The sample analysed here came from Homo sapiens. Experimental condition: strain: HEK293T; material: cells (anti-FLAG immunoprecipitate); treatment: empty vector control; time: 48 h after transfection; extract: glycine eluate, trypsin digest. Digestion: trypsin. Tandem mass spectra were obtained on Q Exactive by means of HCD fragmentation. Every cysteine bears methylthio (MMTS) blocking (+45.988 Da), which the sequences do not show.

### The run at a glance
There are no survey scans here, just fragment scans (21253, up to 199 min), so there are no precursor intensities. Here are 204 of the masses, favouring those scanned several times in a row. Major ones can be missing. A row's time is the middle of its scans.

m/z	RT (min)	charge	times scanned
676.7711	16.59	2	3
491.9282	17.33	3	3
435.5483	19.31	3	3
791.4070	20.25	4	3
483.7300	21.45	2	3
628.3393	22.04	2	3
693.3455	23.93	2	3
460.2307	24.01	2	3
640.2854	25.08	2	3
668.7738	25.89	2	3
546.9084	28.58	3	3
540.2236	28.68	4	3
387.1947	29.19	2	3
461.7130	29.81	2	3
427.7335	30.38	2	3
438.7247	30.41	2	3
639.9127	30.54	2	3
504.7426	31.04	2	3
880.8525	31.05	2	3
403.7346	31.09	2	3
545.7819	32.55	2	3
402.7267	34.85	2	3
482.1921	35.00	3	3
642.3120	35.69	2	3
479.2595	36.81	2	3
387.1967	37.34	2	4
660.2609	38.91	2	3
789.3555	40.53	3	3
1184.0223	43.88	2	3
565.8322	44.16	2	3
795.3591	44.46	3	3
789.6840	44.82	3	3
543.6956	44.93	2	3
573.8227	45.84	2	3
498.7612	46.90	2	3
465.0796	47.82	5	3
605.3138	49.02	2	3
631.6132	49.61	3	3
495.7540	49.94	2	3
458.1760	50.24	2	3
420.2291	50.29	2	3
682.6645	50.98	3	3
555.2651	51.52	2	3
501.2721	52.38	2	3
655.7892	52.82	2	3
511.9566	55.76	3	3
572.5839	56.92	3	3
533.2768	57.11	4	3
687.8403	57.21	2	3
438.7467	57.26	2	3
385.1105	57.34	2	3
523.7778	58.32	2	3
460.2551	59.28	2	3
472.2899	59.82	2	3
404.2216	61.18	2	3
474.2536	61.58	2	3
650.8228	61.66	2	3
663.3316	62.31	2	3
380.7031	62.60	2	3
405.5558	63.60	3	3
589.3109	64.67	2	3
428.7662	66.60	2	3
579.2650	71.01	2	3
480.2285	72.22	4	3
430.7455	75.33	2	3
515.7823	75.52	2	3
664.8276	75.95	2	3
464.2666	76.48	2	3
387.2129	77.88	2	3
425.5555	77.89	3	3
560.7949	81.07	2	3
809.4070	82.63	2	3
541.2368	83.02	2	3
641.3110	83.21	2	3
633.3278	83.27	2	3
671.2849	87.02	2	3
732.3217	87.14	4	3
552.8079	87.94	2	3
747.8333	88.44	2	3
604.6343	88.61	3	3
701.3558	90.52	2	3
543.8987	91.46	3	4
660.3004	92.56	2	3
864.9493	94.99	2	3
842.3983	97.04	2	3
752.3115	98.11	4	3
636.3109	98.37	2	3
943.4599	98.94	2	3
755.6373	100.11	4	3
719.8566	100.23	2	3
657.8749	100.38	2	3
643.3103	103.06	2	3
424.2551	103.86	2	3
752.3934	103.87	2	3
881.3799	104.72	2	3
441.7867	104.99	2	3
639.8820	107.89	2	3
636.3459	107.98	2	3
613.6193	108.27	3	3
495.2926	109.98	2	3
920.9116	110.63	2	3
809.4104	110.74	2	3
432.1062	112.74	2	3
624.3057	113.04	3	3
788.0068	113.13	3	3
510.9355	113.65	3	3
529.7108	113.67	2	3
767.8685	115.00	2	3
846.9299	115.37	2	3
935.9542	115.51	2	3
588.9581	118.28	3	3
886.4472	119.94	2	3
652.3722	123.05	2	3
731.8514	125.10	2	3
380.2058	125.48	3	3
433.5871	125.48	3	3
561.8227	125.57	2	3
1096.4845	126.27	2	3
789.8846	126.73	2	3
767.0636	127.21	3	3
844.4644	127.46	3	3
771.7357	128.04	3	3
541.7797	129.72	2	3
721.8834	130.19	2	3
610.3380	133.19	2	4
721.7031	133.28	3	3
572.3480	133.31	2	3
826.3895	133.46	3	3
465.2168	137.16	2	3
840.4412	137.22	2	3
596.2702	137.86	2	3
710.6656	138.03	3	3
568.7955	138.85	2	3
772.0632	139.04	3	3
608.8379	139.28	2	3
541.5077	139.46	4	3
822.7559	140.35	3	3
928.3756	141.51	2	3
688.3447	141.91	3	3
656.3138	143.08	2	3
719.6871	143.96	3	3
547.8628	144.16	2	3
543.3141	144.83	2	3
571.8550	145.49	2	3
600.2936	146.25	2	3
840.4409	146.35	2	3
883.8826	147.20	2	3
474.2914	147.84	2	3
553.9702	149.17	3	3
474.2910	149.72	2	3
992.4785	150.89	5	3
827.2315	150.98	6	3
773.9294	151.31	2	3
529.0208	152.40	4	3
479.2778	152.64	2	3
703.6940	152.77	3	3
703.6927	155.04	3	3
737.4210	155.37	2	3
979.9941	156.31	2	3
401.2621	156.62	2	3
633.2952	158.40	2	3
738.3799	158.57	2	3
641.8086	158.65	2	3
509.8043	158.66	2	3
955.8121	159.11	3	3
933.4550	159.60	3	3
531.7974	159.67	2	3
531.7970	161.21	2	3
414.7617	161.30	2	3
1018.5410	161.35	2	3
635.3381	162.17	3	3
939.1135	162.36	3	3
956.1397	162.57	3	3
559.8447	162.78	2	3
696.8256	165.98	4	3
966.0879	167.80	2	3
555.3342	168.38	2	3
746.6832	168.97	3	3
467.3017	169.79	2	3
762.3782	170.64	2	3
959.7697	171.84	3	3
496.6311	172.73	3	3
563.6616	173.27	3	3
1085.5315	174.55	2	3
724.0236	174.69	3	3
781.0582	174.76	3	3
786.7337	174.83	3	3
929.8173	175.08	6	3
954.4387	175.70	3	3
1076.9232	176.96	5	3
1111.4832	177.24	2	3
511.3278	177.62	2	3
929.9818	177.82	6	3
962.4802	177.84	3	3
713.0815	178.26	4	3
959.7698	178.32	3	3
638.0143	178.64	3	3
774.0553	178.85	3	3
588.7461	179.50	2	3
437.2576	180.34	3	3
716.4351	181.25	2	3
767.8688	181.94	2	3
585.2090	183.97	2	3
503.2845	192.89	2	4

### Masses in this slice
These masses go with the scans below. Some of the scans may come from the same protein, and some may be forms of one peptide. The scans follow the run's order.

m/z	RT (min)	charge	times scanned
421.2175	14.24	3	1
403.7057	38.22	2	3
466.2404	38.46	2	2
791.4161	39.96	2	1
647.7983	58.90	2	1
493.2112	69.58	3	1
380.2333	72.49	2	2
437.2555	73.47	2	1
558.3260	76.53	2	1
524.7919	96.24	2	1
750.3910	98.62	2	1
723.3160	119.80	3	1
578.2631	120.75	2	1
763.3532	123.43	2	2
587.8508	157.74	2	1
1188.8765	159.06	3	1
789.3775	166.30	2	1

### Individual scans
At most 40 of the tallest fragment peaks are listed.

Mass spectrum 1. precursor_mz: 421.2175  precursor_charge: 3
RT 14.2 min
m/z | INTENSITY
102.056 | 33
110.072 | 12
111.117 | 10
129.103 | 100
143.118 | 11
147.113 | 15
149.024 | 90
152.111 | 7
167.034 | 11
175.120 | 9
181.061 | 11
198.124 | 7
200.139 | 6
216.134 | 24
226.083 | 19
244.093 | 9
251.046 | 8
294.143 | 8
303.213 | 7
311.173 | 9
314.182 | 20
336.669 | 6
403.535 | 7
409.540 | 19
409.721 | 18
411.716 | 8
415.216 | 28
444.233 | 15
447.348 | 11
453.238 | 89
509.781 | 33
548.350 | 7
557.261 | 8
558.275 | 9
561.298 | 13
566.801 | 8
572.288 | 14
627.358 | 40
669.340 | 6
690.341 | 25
Annotated peaks:
147.11 → y1 +K
303.21 → y2 +R
152.11 → y2++
561.30 → y4 +EE
690.34 → y5 +E
409.72 → y6++ +K
453.24 → y7++ +S
509.78 → y8++ +I
566.80 → y9++ +N
244.09 → b2 +EN
558.28 → b9++
129.10 → y1-H2O
336.67 → y5-H2O++
444.23 → y7-H2O++
226.08 → b2-H2O
102.06 → a1
415.22 → prec-H2O+++
198.12 → internal SK-H2O
216.13 → internal SK
Peptide: ENISKEEERK
Confidence: 99%
Protein: Iron-sulfur clusters transporter ABCB7, mitochondrial (ABCB7, O75027)

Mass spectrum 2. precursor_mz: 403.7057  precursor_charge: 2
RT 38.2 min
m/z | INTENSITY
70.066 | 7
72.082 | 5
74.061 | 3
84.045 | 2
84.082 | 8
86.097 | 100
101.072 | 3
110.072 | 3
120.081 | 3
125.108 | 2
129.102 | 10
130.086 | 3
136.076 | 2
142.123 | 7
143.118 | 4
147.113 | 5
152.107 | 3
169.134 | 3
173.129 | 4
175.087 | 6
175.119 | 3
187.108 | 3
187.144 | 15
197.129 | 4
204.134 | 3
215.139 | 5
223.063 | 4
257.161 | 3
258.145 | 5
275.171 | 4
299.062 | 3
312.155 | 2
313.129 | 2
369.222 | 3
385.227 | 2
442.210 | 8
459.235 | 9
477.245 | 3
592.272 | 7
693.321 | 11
Annotated peaks:
175.12 → y1 +R
477.25 → y4 +TNS
592.27 → y5 +D
693.32 → y6 +T
215.14 → b2 +IT
459.24 → y4-H2O
197.13 → b2-H2O
312.16 → b3-H2O
187.14 → a2
74.06 → immonium T
86.10 → immonium L/I
Peptide: ITDTNSR
Confidence: 90%
Protein: E3 ubiquitin-protein ligase UBR4 (UBR4, Q5T4S7)

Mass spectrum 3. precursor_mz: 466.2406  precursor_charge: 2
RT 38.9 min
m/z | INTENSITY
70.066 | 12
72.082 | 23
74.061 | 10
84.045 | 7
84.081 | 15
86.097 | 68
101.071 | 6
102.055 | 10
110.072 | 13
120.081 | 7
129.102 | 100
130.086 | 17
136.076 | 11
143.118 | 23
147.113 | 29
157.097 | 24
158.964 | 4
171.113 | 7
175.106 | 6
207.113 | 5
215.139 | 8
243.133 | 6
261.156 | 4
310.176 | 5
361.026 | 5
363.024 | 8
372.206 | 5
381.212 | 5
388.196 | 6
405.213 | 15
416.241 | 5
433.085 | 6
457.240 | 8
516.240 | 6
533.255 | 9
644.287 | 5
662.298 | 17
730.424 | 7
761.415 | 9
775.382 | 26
Annotated peaks:
147.11 → y1 +K
533.26 → y4 +QEE
662.30 → y5 +E
775.38 → y6 +L
388.20 → y6++
157.10 → b2 +GV
130.09 → y1-NH3
644.29 → y5-H2O
381.21 → b4-H2O
129.10 → a2
215.14 → internal LE-CO
243.13 → internal LE
72.08 → immonium V
84.05 → immonium E-H2O
84.08 → immonium K-NH3
86.10 → immonium L/I
101.07 → immonium Q
102.06 → immonium E
Peptide: GVLEQEEK
Confidence: 98%
Protein: Calmegin (CLGN, O14967)

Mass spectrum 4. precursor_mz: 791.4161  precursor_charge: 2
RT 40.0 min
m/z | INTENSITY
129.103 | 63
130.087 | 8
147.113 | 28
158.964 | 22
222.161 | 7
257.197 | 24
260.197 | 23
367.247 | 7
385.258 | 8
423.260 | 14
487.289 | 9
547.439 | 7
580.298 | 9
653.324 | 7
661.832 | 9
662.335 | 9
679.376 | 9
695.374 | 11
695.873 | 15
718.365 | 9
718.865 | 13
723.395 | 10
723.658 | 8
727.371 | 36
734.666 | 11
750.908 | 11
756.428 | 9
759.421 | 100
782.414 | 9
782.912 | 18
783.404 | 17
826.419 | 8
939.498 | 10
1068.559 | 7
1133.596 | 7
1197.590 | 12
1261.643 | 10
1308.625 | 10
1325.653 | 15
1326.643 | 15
Annotated peaks:
147.11 → y1 +K
260.20 → y2 +L
423.26 → y3 +Y
679.38 → y5 +QQ
826.42 → y6 +M(+15.99)
939.50 → y7 +L
1068.56 → y8 +E
1197.59 → y9 +E
1325.65 → y10 +Q
727.37 → y11++ +K
257.20 → b2 +KK
385.26 → b3 +Q
756.43 → b6 +EEL
580.30 → b9++ +M(+15.99)QQ
661.83 → b10++ +Y
718.37 → b11++ +L
129.10 → y1-H2O
130.09 → y1-NH3
1261.64 → y10-CH4SO
1308.63 → y10-NH3
695.37 → y11-CH4SO++
718.87 → y11-NH3++
367.25 → b3-H2O
759.42 → prec-CH4SO++
782.41 → prec-H2O++
782.91 → prec-NH3++
662.34 → b10++ 13C
695.87 → y11-CH4SO++ 13C
Peptide: KKQEELM(+15.99)QQYLK
Confidence: 99%
Protein: Corepressor interacting with RBPJ 1 (CIR1, Q86X95)

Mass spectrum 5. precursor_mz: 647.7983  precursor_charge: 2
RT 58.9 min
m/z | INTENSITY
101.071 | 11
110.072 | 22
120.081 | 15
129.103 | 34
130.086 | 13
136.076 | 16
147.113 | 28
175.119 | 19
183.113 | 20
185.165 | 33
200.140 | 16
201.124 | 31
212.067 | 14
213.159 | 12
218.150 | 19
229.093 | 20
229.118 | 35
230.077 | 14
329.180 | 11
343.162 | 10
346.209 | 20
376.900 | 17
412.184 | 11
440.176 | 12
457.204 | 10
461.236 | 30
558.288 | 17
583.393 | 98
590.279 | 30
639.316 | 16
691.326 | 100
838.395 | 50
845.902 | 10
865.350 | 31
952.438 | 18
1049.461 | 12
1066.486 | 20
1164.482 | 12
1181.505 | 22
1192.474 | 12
Annotated peaks: no ion series assigned
Peptide: no confident match

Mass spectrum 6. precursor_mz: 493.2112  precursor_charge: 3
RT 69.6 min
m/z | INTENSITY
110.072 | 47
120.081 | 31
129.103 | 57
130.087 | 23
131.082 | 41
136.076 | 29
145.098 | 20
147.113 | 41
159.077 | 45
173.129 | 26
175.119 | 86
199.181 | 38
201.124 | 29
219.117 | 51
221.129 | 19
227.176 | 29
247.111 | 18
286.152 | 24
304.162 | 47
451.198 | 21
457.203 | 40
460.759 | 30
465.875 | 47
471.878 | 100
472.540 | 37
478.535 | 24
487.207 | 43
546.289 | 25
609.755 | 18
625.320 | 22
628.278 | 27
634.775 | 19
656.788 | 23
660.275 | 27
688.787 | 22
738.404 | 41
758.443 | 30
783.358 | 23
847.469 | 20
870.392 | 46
Annotated peaks:
175.12 → y1 +R
304.16 → y2 +E
546.29 → y4 +LE
609.76 → y10++
660.28 → y11++ +T
688.79 → y12++ +G
159.08 → b2 +TG
286.15 → y2-H2O
628.28 → y11-CH4SO++
656.79 → y12-CH4SO++
131.08 → a2
471.88 → prec-CH4SO+++
487.21 → prec-H2O+++
Peptide: TGTAEM(+15.99)SSILEER plus a calcium ion in place of two protons (+37.947 Da), site not determined
Confidence: 90%
Protein: ATP synthase F(1) complex subunit alpha, mitochondrial (ATP5F1A, P25705)

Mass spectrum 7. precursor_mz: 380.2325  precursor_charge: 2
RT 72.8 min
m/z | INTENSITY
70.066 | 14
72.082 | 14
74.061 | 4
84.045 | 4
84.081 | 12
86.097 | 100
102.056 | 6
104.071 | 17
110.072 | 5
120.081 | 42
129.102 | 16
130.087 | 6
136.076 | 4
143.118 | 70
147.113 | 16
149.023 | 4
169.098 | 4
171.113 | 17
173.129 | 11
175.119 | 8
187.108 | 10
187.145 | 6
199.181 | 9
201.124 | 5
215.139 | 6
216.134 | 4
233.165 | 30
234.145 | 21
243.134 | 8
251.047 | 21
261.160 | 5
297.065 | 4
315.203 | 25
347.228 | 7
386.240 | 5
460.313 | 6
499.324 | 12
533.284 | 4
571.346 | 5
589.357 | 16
Annotated peaks: no ion series assigned
Peptide: unknown

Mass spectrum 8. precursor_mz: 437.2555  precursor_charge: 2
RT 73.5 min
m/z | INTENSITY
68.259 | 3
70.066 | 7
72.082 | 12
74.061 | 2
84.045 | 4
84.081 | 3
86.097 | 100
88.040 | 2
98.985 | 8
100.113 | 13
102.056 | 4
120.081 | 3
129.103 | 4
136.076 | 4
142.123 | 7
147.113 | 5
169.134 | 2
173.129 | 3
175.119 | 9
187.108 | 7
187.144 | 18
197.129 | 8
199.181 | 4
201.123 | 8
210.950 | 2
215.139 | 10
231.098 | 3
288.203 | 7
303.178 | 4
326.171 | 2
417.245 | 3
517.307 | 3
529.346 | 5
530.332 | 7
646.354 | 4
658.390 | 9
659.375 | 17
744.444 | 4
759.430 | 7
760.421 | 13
Annotated peaks:
175.12 → y1 +R
288.20 → y2 +L
417.25 → y3 +E
530.33 → y4 +I
659.38 → y5 +E
760.42 → y6 +T
215.14 → b2 +IT
197.13 → b2-H2O
326.17 → b3-H2O
187.14 → a2
231.10 → internal TE
74.06 → immonium T
84.05 → immonium E-H2O
86.10 → immonium L/I
102.06 → immonium E
Peptide: ITEIELR
Confidence: 45%
Close rivals: LTELQ(+0.98)LR - 40%

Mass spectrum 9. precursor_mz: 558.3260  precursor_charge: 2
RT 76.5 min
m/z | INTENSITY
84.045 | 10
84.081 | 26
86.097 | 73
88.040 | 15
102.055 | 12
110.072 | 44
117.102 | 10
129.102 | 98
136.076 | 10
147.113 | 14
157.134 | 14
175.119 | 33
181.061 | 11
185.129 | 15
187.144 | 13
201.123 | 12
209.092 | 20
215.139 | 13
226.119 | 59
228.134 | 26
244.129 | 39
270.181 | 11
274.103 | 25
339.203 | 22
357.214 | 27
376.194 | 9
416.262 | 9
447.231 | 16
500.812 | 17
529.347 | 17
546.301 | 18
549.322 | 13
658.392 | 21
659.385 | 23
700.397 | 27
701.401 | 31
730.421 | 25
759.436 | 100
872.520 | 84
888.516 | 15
Annotated peaks:
175.12 → y1 +R
416.26 → y3 +QL
529.35 → y4 +L
658.39 → y5 +E
759.44 → y6 +T
872.52 → y7 +L
500.81 → y8++ +K
244.13 → b2 +DK
357.21 → b3 +L
226.12 → b2-H2O
339.20 → b3-H2O
88.04 → a1
549.32 → prec-H2O++
187.14 → internal LT-CO
215.14 → internal LT
84.05 → immonium E-H2O
84.08 → immonium K-NH3
86.10 → immonium L/I
102.06 → immonium E
Peptide: DKLTELQLR
Confidence: 99%
Protein: Transmembrane emp24 domain-containing protein 4 (TMED4, Q7Z7H5)
Another precursor seems to contribute: SADIALVAGGSR (2+, m/z 558.80): b3 274.10, y4 376.19, y5 447.23, y6 546.30, y7 659.39, y8 730.42

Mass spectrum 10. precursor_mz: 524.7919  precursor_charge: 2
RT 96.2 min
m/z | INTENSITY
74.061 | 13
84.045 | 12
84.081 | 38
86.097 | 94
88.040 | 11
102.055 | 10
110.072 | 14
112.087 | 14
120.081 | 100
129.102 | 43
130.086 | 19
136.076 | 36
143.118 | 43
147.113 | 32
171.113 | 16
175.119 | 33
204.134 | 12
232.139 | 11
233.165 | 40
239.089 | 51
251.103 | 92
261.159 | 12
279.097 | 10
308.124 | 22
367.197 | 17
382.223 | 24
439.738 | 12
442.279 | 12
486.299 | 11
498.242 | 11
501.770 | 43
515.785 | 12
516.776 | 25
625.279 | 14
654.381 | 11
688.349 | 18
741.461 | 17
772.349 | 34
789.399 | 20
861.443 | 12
Annotated peaks:
175.12 → y1 +R
232.14 → y2 +G
442.28 → y4 +PI
741.46 → y7 +SLV
439.74 → y8++ +D(+21.98)
171.11 → b2 +AV
308.12 → b3 +D(+21.98)
861.44 → y8-NH3
143.12 → a2
515.79 → prec-H2O++
86.10 → immonium L/I
112.09 → immonium R-NH3
Peptide: AVDSLVPIGR + a sodium ion in place of a proton (+21.982 Da) (site open)
Confidence: 90%
Protein: ATP synthase F(1) complex subunit alpha, mitochondrial (ATP5F1A, P25705)

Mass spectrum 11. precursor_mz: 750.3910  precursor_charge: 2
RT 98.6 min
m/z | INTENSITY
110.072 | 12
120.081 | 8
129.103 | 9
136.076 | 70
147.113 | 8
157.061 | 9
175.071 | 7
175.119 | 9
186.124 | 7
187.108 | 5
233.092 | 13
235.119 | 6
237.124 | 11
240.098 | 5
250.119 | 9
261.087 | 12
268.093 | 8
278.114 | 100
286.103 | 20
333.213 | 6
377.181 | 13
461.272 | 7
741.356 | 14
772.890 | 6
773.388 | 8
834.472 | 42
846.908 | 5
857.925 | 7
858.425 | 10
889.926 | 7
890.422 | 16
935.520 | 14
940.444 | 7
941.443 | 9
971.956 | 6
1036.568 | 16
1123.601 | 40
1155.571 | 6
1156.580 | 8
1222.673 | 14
Annotated peaks:
147.11 → y1 +K
333.21 → y3 +SV
461.27 → y4 +Q
834.47 → y7 +PYL
935.52 → y8 +T
1036.57 → y9 +T
1123.60 → y10 +S
1222.67 → y11 +V
278.11 → b2 +YN
377.18 → b3 +V
129.10 → y1-H2O
261.09 → b2-NH3
250.12 → a2
187.11 → internal VS
136.08 → immonium Y
Peptide: YNVSTTPYLQSVK
Confidence: 99%
Protein: Cytoskeleton-associated protein 2 (CKAP2, Q8WWK9)

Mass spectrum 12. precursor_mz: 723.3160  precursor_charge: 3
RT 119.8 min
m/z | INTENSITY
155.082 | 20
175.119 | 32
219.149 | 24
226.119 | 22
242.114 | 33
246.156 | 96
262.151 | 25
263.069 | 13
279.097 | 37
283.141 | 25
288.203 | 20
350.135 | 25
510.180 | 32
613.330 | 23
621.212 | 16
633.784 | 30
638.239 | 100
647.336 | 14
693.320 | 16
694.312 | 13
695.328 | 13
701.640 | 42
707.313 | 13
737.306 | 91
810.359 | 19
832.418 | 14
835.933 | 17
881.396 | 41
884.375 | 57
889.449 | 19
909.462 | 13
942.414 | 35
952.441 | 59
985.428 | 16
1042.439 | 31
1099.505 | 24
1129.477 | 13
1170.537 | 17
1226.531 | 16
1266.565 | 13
Annotated peaks:
175.12 → y1 +R
246.16 → y2 +A
510.18 → y4 +CD
638.24 → y5 +Q
737.31 → y6 +V
884.38 → y7 +F
985.43 → y8 +T
1042.44 → y9 +G
1129.48 → y10 +S
1226.53 → y11 +P
155.08 → b2 +GP
283.14 → b3 +Q
942.41 → b8
621.21 → y5-NH3
810.36 → b7-NH3
1266.57 → b12-H2O
633.78 → b12-H2O++
707.31 → b13-H2O++
226.12 → internal PQ
242.11 → internal PSG
263.07 → internal M(+15.99)D
Peptide: GPQLFHM(+15.99)DPSGTFVQCDAR
Confidence: 99%
Protein: Proteasome subunit alpha type-5 (PSMA5, P28066)

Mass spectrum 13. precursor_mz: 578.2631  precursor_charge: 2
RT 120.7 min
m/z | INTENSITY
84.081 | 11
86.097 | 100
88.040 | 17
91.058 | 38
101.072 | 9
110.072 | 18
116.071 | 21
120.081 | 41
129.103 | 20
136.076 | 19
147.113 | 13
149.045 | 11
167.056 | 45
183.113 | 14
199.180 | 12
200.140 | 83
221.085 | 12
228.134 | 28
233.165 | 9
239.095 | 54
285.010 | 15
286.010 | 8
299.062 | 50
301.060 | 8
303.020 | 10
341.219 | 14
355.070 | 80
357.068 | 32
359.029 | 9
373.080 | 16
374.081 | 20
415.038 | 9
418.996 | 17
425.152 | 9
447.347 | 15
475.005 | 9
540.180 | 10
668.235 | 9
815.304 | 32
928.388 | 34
Annotated peaks:
147.11 → y1 +K
425.15 → y3 +CE
540.18 → y4 +D
668.24 → y5 +Q
815.30 → y6 +F
928.39 → y7 +L
228.13 → b2 +NL
341.22 → b3 +L
129.10 → y1-H2O
200.14 → a2
84.08 → immonium K-NH3
86.10 → immonium L/I
88.04 → immonium D
101.07 → immonium Q
120.08 → immonium F
Peptide: NLLFQDCEK
Confidence: 99%
Protein: Cytoskeleton-associated protein 2 (CKAP2, Q8WWK9)

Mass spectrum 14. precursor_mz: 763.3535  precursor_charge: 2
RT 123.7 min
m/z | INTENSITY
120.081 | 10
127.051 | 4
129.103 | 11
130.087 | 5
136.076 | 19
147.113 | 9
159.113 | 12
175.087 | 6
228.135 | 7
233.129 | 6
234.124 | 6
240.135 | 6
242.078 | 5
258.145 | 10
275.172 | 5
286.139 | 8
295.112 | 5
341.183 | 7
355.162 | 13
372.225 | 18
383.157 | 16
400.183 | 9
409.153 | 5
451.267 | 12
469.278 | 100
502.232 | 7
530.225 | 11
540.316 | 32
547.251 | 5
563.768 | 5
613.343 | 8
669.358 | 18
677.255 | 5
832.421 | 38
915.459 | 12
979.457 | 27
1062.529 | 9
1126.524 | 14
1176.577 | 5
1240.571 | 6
Annotated peaks:
147.11 → y1 +K
275.17 → y3 +GA
372.23 → y4 +P
469.28 → y5 +P
540.32 → y6 +A
669.36 → y7 +E
832.42 → y8 +Y
979.46 → y9 +M(+15.99)
1126.52 → y10 +F
563.77 → y10++
1240.57 → y11 +N
286.14 → b3 +N(+0.98)GL
400.18 → b4 +N
547.25 → b5 +F
129.10 → y1-H2O
130.09 → y1-NH3
915.46 → y9-CH4SO
1062.53 → y10-CH4SO
1176.58 → y11-CH4SO
383.16 → b4-NH3
530.23 → b5-NH3
677.26 → b6-NH3
258.15 → a3
228.14 → internal LN
295.11 → internal FM(+15.99)
409.15 → internal NFM(+15.99)
120.08 → immonium F
136.08 → immonium Y
Peptide: N(+0.98)GLNFM(+15.99)YEAPPGAK
Confidence: 90%
Protein: Corepressor interacting with RBPJ 1 (CIR1, Q86X95)

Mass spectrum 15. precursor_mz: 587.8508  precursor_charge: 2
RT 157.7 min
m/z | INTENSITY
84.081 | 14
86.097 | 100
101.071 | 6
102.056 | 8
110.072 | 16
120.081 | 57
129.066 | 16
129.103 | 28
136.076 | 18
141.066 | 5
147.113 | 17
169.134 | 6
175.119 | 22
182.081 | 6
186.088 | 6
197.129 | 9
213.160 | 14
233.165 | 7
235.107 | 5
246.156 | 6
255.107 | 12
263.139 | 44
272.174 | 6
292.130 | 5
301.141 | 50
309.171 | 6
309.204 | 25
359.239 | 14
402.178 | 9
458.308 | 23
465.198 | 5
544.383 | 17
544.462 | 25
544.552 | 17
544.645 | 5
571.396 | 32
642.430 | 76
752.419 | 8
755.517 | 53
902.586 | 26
Annotated peaks:
175.12 → y1 +R
246.16 → y2 +A
359.24 → y3 +L
458.31 → y4 +V
571.40 → y5 +L
642.43 → y6 +A
755.52 → y7 +L
902.59 → y8 +F
129.07 → b2 +AG
186.09 → b3 +G
255.11 → b4-H2O
402.18 → b5-H2O
101.07 → a2
213.16 → internal LV
235.11 → internal SF
292.13 → internal GSF
86.10 → immonium L/I
120.08 → immonium F
Peptide: AGGSFLALVLAR
Confidence: 99%
Protein: Cytoplasmic dynein 2 intermediate chain 1 (DYNC2I1, Q8WVS4)

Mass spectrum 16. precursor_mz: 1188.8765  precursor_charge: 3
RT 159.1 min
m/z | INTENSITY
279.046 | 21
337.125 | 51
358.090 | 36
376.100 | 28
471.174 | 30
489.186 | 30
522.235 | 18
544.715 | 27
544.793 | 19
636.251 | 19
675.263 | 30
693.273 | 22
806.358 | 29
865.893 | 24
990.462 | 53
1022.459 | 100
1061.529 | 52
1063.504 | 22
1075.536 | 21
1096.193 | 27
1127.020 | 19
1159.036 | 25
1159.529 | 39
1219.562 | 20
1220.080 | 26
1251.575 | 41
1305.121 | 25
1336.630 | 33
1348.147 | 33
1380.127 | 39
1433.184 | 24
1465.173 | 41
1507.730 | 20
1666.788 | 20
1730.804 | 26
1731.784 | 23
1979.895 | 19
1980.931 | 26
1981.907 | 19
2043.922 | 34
Annotated peaks:
522.24 → y4
1061.53 → y9
1730.80 → y16
865.89 → y16++
2043.92 → y19 +PTD
1022.46 → y19++
1159.04 → y22++ +SSV
1251.58 → y24++ +NA
1336.63 → y26++ +GI
1380.13 → y27++ +S
1465.17 → y29++ +GL
1096.19 → y32+++ +PLF
279.05 → b2 +EC
376.10 → b3 +P
489.19 → b4 +L
636.25 → b5 +F
693.27 → b6 +G
806.36 → b7 +L
1063.50 → b10 +SGI
1666.79 → y16-CH4SO
990.46 → y19-CH4SO++
1127.02 → y22-CH4SO++
1219.56 → y24-CH4SO++
1433.18 → y29-CH4SO++
358.09 → b3-H2O
471.17 → b4-H2O
675.26 → b6-H2O
1159.53 → b11-H2O
Peptide: ECPLFGLSGINASSVPTDGSGPSM(+15.99)HPSELIAEM(+15.99)R
Confidence: 90%
Protein: Corepressor interacting with RBPJ 1 (CIR1, Q86X95)

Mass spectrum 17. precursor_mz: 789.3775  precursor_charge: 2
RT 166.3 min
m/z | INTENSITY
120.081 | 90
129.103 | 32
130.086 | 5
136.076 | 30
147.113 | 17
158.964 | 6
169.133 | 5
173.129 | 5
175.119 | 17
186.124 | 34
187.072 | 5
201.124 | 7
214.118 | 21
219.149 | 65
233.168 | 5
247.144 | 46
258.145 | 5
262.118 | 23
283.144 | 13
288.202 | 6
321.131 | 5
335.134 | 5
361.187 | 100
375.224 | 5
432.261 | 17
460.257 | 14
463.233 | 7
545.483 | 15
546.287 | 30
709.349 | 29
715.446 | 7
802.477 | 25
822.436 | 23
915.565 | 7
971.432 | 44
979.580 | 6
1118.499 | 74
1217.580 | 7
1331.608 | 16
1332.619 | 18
Annotated peaks:
147.11 → y1 +K
375.22 → y3 +VE
546.29 → y5 +GN
709.35 → y6 +Y
822.44 → y7 +L
971.43 → y8 +C
1118.50 → y9 +F
1217.58 → y10 +V
1331.61 → y11 +N
247.14 → b2 +VF
361.19 → b3 +N
460.26 → b4 +V
129.10 → y1-H2O
130.09 → y1-NH3
258.15 → y2-H2O
219.15 → a2
432.26 → a4
186.12 → internal NV-CO
214.12 → internal NV
262.12 → internal FN
335.13 → internal YGN
120.08 → immonium F
136.08 → immonium Y
1332.62 → y11 13C
Peptide: VFNVFCLYGNVEK
Confidence: 99%
Protein: Heterogeneous nuclear ribonucleoprotein L (HNRNPL, P14866)
Another precursor seems to contribute: KPLVIIAEDVDGEALSTLVLNR (3+, m/z 789.12): y1 175.12, y6 715.45, y7 802.48, y8 915.57, b9 979.58

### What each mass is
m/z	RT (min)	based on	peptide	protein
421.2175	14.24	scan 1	ENISKEEERK	ABCB7
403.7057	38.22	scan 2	ITDTNSR	UBR4
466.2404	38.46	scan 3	GVLEQEEK	CLGN
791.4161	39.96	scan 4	KKQEELM(+15.99)QQYLK	CIR1
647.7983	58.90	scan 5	unlabelled	-
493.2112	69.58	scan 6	TGTAEM(+15.99)SSILEER plus a calcium ion in place of two protons (+37.947 Da), site not determined	ATP5F1A
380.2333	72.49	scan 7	unlabelled	-
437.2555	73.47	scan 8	ITEIELR (only a guess)	-
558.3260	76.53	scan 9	DKLTELQLR	TMED4
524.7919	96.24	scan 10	AVDSLVPIGR, carrying a sodium ion in place of a proton (+21.982 Da) at an undetermined site	ATP5F1A
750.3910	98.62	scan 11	YNVSTTPYLQSVK	CKAP2
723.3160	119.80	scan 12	GPQLFHM(+15.99)DPSGTFVQCDAR	PSMA5
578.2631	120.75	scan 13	NLLFQDCEK	CKAP2
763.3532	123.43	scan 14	N(+0.98)GLNFM(+15.99)YEAPPGAK	CIR1
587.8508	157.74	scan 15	AGGSFLALVLAR	DYNC2I1
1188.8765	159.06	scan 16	ECPLFGLSGINASSVPTDGSGPSM(+15.99)HPSELIAEM(+15.99)R	CIR1
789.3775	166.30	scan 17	VFNVFCLYGNVEK	HNRNPL

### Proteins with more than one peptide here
- Scans 4, 14 and 16: 3 peptides of Corepressor interacting with RBPJ 1 (CIR1, Q86X95). These scans cover residues 37-48, 66-79 and 142-175 of its 450 residues.
- Scans 6 and 10: 2 peptides of ATP synthase F(1) complex subunit alpha, mitochondrial (ATP5F1A, P25705). These scans cover residues 46-58 and 195-204 of its 553 residues.
- Scans 11 and 13: 2 peptides of Cytoskeleton-associated protein 2 (CKAP2, Q8WWK9). These scans cover residues 556-564 and 592-604 of its 683 residues.